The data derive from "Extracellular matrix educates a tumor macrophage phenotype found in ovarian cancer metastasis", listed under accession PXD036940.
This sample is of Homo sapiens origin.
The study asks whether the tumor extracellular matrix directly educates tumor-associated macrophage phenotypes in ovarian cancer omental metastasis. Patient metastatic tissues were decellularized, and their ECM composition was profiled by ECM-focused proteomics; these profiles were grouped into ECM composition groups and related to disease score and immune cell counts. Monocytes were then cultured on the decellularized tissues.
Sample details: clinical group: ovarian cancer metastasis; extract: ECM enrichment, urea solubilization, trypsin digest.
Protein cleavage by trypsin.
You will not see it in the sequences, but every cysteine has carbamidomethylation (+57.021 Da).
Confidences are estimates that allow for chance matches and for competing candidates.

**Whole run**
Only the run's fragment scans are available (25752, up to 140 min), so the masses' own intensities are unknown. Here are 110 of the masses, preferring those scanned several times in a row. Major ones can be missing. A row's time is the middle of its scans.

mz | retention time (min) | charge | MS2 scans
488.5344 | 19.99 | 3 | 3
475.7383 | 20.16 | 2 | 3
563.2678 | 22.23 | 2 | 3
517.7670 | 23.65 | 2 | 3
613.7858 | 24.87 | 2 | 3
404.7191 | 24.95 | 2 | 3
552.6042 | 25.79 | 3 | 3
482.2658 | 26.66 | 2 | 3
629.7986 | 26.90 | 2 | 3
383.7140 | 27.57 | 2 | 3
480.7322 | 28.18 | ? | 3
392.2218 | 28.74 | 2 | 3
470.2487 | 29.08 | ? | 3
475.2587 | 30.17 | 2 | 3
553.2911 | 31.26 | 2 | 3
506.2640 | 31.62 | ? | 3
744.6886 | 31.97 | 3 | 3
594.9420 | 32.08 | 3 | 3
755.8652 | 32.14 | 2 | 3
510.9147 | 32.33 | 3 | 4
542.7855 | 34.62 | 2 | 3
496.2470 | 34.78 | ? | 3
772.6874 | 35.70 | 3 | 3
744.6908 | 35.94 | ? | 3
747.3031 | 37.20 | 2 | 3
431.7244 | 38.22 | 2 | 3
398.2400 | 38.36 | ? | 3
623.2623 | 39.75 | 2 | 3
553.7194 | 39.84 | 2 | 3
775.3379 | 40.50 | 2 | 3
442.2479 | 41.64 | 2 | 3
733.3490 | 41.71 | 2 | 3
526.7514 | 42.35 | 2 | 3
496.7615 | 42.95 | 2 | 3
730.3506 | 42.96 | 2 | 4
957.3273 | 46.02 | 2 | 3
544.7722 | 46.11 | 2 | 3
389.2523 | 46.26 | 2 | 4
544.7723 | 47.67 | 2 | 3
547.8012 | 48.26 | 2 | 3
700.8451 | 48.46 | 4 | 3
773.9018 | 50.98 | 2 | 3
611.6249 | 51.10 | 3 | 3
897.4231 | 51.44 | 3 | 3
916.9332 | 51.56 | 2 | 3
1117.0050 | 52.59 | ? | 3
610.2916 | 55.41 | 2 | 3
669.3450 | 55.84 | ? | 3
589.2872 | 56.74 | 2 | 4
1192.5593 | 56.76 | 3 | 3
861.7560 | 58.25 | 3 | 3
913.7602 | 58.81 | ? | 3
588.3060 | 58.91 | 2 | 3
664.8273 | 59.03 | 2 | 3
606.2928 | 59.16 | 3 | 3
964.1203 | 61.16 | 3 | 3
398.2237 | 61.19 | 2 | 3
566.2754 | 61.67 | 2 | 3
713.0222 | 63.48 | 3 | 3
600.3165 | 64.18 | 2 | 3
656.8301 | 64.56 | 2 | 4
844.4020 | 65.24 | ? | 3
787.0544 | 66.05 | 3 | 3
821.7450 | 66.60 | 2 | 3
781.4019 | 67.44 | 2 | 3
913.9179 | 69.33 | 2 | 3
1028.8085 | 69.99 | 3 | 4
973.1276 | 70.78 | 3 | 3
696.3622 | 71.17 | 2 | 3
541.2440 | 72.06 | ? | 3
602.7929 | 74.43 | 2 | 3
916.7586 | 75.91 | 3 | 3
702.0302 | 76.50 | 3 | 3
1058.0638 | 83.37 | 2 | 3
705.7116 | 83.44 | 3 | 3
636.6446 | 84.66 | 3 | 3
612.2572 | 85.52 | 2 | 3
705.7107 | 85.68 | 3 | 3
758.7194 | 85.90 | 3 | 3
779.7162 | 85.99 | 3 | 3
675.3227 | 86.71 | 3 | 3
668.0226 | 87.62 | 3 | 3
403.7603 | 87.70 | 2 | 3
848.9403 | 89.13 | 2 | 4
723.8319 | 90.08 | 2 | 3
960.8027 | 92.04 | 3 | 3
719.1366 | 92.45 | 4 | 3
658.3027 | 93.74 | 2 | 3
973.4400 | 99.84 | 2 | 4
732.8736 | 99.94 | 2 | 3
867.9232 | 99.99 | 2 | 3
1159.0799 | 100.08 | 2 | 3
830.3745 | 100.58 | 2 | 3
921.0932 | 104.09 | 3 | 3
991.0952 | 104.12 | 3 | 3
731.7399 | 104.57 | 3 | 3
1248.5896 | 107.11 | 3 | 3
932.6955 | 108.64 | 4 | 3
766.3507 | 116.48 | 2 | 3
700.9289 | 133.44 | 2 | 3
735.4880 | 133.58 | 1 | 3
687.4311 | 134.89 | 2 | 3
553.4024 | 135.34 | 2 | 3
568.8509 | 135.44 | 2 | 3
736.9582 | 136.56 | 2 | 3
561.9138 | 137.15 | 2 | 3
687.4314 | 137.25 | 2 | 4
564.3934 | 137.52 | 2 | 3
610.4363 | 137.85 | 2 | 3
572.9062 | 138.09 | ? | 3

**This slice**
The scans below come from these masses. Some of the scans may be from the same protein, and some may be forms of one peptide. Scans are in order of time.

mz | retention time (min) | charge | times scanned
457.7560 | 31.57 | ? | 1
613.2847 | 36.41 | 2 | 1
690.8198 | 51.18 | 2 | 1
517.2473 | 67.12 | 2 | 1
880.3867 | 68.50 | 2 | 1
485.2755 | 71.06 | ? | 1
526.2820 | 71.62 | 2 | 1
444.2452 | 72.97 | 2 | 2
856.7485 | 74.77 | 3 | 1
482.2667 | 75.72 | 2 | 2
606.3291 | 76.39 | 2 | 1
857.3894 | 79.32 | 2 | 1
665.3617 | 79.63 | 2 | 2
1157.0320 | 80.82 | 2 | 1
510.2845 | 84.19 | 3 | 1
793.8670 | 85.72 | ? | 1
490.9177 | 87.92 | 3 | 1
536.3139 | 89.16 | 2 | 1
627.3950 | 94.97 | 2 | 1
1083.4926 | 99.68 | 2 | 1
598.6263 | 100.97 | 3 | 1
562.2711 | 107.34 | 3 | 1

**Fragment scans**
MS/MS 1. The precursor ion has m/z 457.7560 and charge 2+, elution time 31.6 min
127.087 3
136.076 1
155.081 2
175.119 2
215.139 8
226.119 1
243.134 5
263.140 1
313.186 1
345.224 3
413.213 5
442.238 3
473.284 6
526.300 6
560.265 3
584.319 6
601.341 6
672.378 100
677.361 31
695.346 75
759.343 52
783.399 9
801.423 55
Peak identities:
175.119 → y1
215.139 → a2
243.134 → b2
345.224 → y3
473.284 → y4
584.319 → y5-NH3
601.341 → y5
672.378 → y6
801.423 → y7
Sequences that fit:
1. LEAQQGLR, probability 99%

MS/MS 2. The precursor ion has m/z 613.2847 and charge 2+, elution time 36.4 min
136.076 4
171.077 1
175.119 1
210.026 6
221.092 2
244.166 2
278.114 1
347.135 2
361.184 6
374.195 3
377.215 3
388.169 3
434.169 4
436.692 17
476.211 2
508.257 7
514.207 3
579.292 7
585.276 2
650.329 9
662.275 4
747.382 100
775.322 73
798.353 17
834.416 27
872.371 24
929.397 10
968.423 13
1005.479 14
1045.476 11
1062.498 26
Peak identities:
136.076 → Imm-Y
175.119 → y1
221.092 → b2
278.114 → b3
374.195 → y7^2
377.215 → y3
508.257 → y4
579.292 → y5
650.329 → y6
747.382 → y7
834.416 → y8
1005.479 → y10
1045.476 → y11-NH3
1062.498 → y11
Sequences that fit:
1. YGGNSPAAMTTR, probability 99%

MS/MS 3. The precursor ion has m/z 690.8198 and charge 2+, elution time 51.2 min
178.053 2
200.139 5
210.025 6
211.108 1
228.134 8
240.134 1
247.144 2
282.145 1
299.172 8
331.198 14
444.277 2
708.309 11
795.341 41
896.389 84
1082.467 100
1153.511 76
Peak identities:
200.139 → a2
211.108 → b2-NH3
228.134 → b2
282.145 → b3-NH3
299.172 → b3
708.309 → y6
795.341 → y7
896.389 → y8
1082.467 → y9
1153.511 → y10
Sequences that fit:
1. NLAWTSGTNCTR, probability 90%

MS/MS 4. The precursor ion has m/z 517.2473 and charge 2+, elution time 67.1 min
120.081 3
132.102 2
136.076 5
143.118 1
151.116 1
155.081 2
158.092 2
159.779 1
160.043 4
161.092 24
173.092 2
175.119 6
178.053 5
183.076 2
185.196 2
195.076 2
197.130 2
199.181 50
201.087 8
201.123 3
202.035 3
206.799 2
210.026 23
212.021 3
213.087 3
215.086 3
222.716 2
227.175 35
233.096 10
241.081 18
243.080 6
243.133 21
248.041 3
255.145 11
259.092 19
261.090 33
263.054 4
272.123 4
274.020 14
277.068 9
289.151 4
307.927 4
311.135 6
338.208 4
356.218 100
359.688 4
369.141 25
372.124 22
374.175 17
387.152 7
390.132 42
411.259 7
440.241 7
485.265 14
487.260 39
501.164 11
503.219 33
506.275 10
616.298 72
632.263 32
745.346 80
Peak identities:
161.092 → y2
199.181 → a2
227.175 → b2
233.096 → internal-EM-CO
241.081 → internal-EE-H2O
243.080 → internal-EM-H2O
243.133 → internal-LE
259.092 → internal-EE
261.090 → internal-EM
272.123 → y3-NH3
289.151 → y3
338.208 → b3-H2O
356.218 → b3
369.141 → internal-EEQ-H2O
372.124 → internal-EME-H2O
374.175 → internal-LEM
387.152 → internal-EEQ
390.132 → internal-EME
487.260 → b4
503.219 → internal-LEME
616.298 → b5
745.346 → b6
Sequences that fit:
1. LLEMEEQAA, probability 99%

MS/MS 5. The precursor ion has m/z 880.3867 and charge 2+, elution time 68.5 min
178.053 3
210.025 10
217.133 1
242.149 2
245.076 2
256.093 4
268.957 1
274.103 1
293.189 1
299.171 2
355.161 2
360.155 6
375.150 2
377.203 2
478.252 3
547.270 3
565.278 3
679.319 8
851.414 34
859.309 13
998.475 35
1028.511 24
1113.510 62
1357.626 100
Peak identities:
245.076 → internal-DE
256.093 → b3-H2O
274.103 → b3
360.155 → internal-PFD
377.203 → y3
478.252 → y4
547.270 → y5-H2O
565.278 → y5
679.319 → y12^2
851.414 → y8
998.475 → y9
1113.510 → y10
1357.626 → y12
Sequences that fit:
1. ASDEPFDFGTQSTTEK, probability 99%

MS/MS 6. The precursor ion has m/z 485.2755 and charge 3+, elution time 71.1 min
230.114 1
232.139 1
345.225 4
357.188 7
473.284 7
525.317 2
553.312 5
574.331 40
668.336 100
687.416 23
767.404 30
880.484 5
Peak identities:
230.114 → internal-TQ
232.139 → y2
345.225 → y3
357.188 → b3
473.284 → y4
525.317 → a5
553.312 → b5
574.331 → y5
668.336 → b6
687.416 → y6
767.404 → b7
880.484 → b8
Sequences that fit:
1. REAPVDVLTQIGR, probability 99%

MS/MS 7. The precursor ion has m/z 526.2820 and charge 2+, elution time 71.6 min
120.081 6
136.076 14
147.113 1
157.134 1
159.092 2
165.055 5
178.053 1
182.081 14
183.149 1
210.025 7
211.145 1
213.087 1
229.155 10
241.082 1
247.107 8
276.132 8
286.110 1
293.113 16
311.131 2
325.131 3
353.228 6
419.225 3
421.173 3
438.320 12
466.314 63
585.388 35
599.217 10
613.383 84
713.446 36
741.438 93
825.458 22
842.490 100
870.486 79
Peak identities:
120.081 → Imm-F
136.076 → Imm-Y
182.081 → y1
276.132 → internal-FQ
293.113 → y2-H2O
353.228 → b3
421.173 → y3-H2O
438.320 → a4
466.314 → b4
585.388 → a5
613.383 → b5
713.446 → a6
741.438 → b6
842.490 → a7
870.486 → b7
Sequences that fit:
1. RPVLFQEY, probability 99%

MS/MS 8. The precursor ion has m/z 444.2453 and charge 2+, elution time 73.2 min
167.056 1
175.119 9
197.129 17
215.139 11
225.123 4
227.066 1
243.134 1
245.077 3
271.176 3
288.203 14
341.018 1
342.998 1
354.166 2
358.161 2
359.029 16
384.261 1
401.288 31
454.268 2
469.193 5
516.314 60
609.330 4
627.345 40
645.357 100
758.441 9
Peak identities:
175.119 → y1
215.139 → a2
225.123 → b2-H2O
227.066 → internal-ED-H2O
243.134 → b2
245.077 → internal-ED
271.176 → y2-NH3
288.203 → y2
354.166 → b3-H2O
358.161 → internal-LED
384.261 → y3-NH3
401.288 → y3
469.193 → b4-H2O
516.314 → y4
627.345 → y5-H2O
645.357 → y5
758.441 → y6
Sequences that fit:
1. ELEDLLR, probability 98%

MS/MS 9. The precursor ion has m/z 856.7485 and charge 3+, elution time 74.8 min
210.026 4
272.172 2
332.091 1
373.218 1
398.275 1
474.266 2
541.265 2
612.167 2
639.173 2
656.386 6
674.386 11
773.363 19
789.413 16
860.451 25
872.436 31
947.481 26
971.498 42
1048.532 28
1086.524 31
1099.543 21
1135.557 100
Peak identities:
272.172 → y2
373.218 → y3
474.266 → y4
674.386 → y6
773.363 → b6
789.413 → y7
860.451 → y8
872.436 → b7
947.481 → y9
971.498 → b8
1048.532 → y10
1086.524 → b9
1135.557 → y11
Sequences that fit:
1. VREQMEVVN(+0.98)M(+15.99)SLSTSADSLTTPR, probability 90%

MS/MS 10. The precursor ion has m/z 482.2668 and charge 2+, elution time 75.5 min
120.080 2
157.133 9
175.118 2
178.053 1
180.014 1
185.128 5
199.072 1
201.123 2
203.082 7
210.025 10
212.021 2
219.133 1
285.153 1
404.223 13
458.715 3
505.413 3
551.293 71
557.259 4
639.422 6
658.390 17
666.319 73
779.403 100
Peak identities:
120.080 → Imm-F
157.133 → a2
175.118 → y1
185.128 → b2
404.223 → y4
551.293 → y5
666.319 → y6
779.403 → y7
Sequences that fit:
1. ALLDFGATR, probability 99%

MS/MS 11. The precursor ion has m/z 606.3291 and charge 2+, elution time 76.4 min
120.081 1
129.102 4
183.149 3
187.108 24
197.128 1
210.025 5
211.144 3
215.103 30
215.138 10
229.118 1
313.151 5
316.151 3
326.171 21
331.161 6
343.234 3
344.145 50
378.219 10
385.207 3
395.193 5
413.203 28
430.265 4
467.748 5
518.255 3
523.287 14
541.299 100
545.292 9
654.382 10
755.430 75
Peak identities:
183.149 → internal-IP-CO
187.108 → a2
197.128 → y2-H2O
211.144 → internal-IP
215.103 → b2
215.138 → y2
229.118 → internal-VE
313.151 → internal-DSK-H2O
316.151 → a3
326.171 → internal-PLD
331.161 → internal-DSK
343.234 → y3
344.145 → b3
378.219 → y7^2
413.203 → internal-PLDS
430.265 → y4
541.299 → internal-PLDSK
545.292 → y5
755.430 → y7
Sequences that fit:
1. DVEIPLDSKPV, probability 99%

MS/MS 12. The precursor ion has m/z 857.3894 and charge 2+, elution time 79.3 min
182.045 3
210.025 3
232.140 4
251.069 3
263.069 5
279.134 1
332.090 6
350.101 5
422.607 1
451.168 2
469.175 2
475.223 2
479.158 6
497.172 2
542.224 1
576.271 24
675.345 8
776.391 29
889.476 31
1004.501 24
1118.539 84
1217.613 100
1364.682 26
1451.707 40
Peak identities:
232.140 → y2
263.069 → b2
332.090 → b3-H2O
350.101 → b3
469.175 → a4
475.223 → y4
479.158 → b4-H2O
497.172 → b4
576.271 → y5
675.345 → y6
776.391 → y7
889.476 → y8
1004.501 → y9
1118.539 → y10
1217.613 → y11
1364.682 → y12
1451.707 → y13
Sequences that fit:
1. N(+0.98)M(+15.99)SFVNDLTVTQDGR, probability 99%

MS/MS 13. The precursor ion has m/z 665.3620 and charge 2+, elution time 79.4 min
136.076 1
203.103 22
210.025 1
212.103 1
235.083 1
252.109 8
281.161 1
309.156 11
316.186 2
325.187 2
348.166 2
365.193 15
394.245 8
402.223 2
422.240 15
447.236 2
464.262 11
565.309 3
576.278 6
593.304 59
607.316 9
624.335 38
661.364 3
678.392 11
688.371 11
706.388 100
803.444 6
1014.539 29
Peak identities:
203.103 → y2
212.103 → internal-PN
235.083 → b2-NH3
252.109 → b2
309.156 → internal-PPN
316.186 → y3
325.187 → internal-PNL
348.166 → b3-NH3
365.193 → b3
402.223 → b7^2
422.240 → internal-IPPN
447.236 → b4-NH3
464.262 → b4
565.309 → a5
576.278 → b5-NH3
593.304 → b5
624.335 → y6
678.392 → a6
688.371 → b6-H2O
706.388 → b6
803.444 → b7
1014.539 → b9
Sequences that fit:
1. NHLVEIPPNLPS, probability 99%

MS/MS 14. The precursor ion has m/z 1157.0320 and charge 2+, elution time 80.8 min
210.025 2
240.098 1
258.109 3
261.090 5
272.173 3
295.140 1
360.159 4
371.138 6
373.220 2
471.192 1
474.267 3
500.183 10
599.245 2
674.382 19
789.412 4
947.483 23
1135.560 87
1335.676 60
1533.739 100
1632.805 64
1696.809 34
Peak identities:
240.098 → b2-H2O
258.109 → b2
261.090 → internal-ME
272.173 → y2
360.159 → internal-MEV
371.138 → b3-H2O
373.220 → y3
474.267 → y4
500.183 → b4-H2O
599.245 → b5-H2O
674.382 → y6
789.412 → y7
947.483 → y9
1135.560 → y11
1335.676 → y13
Sequences that fit:
1. EQMEVVNM(+15.99)SLSTSADSLTTPR picked at isotope +1, probability 90%

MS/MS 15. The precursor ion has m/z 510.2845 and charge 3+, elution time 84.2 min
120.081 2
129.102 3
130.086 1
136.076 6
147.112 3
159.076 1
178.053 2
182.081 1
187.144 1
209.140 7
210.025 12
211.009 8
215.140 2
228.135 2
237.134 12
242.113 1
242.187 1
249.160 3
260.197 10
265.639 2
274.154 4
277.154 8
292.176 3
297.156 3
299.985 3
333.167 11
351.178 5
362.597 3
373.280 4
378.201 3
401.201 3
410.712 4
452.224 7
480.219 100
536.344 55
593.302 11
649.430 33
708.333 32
Peak identities:
129.102 → y1-H2O
130.086 → y1-NH3
136.076 → Imm-Y
147.112 → y1
187.144 → y3^2
209.140 → a2
215.140 → internal-TI
237.134 → b2
242.187 → y2-H2O
249.160 → internal-IY-CO
260.197 → y2
277.154 → internal-IY
297.156 → b5^2
333.167 → b3-H2O
351.178 → b3
373.280 → y3
378.201 → internal-TIY
401.201 → internal-IN(+0.98)AT
452.224 → a4
480.219 → b4
536.344 → y4
593.302 → b5
649.430 → y5
708.333 → b6
Sequences that fit:
1. HVNEIN(+0.98)ATIYLLK, probability 90%

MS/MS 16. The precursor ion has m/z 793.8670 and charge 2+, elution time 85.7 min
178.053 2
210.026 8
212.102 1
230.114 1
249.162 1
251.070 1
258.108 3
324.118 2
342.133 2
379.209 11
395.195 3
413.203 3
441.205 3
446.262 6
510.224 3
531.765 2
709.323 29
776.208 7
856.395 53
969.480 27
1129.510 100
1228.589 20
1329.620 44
Peak identities:
230.114 → a2
258.108 → b2
342.133 → b3-NH3
379.209 → y3
709.323 → y7
856.395 → y8
969.480 → y9
1129.510 → y10
1228.589 → y11
1329.620 → y12
Sequences that fit:
1. QETVCIFGTGDFGR, probability 99%

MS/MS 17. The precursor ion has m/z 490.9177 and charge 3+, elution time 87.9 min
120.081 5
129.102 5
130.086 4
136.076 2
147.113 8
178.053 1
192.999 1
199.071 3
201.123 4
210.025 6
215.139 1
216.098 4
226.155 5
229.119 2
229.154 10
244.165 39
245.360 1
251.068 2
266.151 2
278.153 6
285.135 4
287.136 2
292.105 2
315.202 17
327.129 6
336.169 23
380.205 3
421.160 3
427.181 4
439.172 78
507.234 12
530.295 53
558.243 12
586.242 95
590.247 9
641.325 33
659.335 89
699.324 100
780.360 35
Peak identities:
120.081 → Imm-F
129.102 → y1-H2O
130.086 → y1-NH3
147.113 → y1
216.098 → internal-SQ
226.155 → y2-H2O
244.165 → y2
285.135 → internal-HF
287.136 → internal-SQA
315.202 → y3
421.160 → b3-H2O
439.172 → b3
530.295 → y5
558.243 → a4
586.242 → b4
641.325 → y6-H2O
659.335 → y6
699.324 → b5
Sequences that fit:
1. DWHFLLESQAPK, probability 99%

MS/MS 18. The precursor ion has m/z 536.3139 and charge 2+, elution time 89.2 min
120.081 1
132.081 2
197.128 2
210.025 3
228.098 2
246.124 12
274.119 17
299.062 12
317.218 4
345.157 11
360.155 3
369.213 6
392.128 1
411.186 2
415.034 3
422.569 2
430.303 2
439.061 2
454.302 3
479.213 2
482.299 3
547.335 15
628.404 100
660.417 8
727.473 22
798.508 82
Peak identities:
197.128 → internal-VP
246.124 → a2
274.119 → b2
317.218 → y3
345.157 → b3
369.213 → internal-AVPT
430.303 → y4
482.299 → internal-PTLGL
628.404 → y6
727.473 → y7
798.508 → y8
Sequences that fit:
1. SWAVPTLGLK, probability 99%

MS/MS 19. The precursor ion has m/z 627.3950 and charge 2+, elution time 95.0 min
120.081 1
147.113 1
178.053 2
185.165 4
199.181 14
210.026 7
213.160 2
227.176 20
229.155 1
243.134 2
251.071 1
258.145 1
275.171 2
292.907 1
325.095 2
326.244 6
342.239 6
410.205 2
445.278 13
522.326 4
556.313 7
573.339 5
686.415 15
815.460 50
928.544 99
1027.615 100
Peak identities:
147.113 → y1
185.165 → internal-LV-CO
199.181 → a2
213.160 → internal-LV
227.176 → b2
243.134 → internal-LE
258.145 → y2-NH3
275.171 → y2
326.244 → b3
445.278 → y4
556.313 → y5-NH3
573.339 → y5
686.415 → y6
815.460 → y7
928.544 → y8
1027.615 → y9
Sequences that fit:
1. LLVLELQGLQK, probability 99%

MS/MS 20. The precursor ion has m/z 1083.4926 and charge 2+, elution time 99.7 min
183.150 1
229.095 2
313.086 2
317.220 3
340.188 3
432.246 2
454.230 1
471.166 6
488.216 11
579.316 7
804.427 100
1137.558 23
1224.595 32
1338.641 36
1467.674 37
Peak identities:
229.095 → internal-GGN
317.220 → y3
340.188 → internal-PLE
432.246 → y4
454.230 → internal-NPLE
471.166 → b5-H2O
488.216 → internal-PGAFD
579.316 → y5
804.427 → y8
1137.558 → y11
1224.595 → y12
1338.641 → y13
1467.674 → y14
Sequences that fit:
1. EMGGNPLENSGFEPGAFDGLK, probability 90%

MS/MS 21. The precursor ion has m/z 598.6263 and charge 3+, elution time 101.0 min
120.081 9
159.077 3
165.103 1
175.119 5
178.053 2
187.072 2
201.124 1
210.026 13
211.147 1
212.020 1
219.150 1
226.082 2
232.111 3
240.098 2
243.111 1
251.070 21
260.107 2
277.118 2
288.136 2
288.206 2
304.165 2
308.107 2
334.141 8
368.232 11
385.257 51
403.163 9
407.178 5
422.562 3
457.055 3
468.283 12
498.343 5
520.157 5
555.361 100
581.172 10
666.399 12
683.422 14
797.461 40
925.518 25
Peak identities:
120.081 → Imm-F
159.077 → a2
175.119 → y1
187.072 → b2
232.111 → internal-CV-CO
243.111 → internal-QN
260.107 → internal-CV
277.118 → internal-FE
288.206 → y2
308.107 → internal-FC
334.141 → b3
368.232 → y3-NH3
385.257 → y3
407.178 → internal-FCV
498.343 → y4
555.361 → y5
666.399 → y6-NH3
683.422 → y6
797.461 → y7
925.518 → y8
Sequences that fit:
1. DAFCVFEQNQGLPLR, probability 99%

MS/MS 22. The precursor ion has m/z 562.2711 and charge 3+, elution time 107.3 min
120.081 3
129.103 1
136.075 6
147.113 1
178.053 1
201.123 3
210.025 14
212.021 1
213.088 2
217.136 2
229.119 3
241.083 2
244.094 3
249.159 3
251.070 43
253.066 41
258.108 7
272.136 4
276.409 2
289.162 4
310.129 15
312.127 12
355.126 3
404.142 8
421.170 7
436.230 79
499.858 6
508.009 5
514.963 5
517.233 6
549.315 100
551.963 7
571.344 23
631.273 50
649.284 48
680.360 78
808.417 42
Peak identities:
120.081 → Imm-F
136.075 → Imm-Y
201.123 → internal-LD-CO
229.119 → internal-LD
241.083 → b2-NH3
244.094 → internal-DQ
258.108 → b2
272.136 → y2-NH3
289.162 → y2
404.142 → b3-NH3
421.170 → b3
436.230 → y3
517.233 → b4-NH3
549.315 → y4
631.273 → b5-H2O
649.284 → b5
680.360 → y5
808.417 → y6
Sequences that fit:
1. QEYLDIDQMIFNR, probability 99%

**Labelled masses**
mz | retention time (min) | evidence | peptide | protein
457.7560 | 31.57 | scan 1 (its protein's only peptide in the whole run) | LEAQQGLR | PLVAP (rests on one peptide)
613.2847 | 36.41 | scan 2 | YGGNSPAAMTTR | AOC3
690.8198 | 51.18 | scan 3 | NLAWTSGTNCTR | VDAC2
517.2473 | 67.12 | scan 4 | LLEMEEQAA | AOC3
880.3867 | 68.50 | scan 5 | ASDEPFDFGTQSTTEK | COQ8A
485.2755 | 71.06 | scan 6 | REAPVDVLTQIGR | TMEM109
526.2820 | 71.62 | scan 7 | RPVLFQEY | AOC3
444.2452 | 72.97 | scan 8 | ELEDLLR | BGN (or a close relative)
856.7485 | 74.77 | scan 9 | VREQMEVVN(+0.98)M(+15.99)SLSTSADSLTTPR | LAMA4
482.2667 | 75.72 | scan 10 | ALLDFGATR | COQ8A
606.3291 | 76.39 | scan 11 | DVEIPLDSKPV | LAMA4
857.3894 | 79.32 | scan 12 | N(+0.98)M(+15.99)SFVNDLTVTQDGR | APMAP
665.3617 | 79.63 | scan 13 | NHLVEIPPNLPS | BGN
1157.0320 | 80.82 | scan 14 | EQMEVVNM(+15.99)SLSTSADSLTTPR picked at isotope +1 | LAMA4
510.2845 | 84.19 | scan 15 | HVNEIN(+0.98)ATIYLLK | LAMA4
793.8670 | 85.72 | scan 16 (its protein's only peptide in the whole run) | QETVCIFGTGDFGR | STEAP4 (rests on one peptide)
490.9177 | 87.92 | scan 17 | DWHFLLESQAPK | AOC3
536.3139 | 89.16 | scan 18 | SWAVPTLGLK | MT-CO2
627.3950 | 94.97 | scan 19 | LLVLELQGLQK | GANAB
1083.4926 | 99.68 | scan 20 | EMGGNPLENSGFEPGAFDGLK | BGN
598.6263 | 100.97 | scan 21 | DAFCVFEQNQGLPLR | AOC3
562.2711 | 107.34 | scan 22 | QEYLDIDQMIFNR | AOC3

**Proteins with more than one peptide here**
- Scans 2, 4, 7, 17, 21 and 22: 6 peptides of Amine oxidase [copper-containing] 3 (AOC3, Q16853). These scans cover residues 169-186, 372-383, 412-423, 427-441 and 568-576 of its 763 residues.
- Scans 5 and 10: 2 peptides of Atypical kinase COQ8A, mitochondrial (COQ8A, Q8NI60). These scans cover residues 504-512 and 571-586 of its 647 residues.
- Scans 8, 13 and 20: 3 peptides of Biglycan (BGN, P21810). These scans cover residues 148-159, 189-209 and 245-251 of its 368 residues. 1 of the peptides could also come from a close relative.
- Scans 9, 11, 14 and 15: 4 peptides of Laminin subunit alpha-4 (LAMA4, Q16363). These scans cover residues 310-322, 523-545 and 914-924 of its 1823 residues.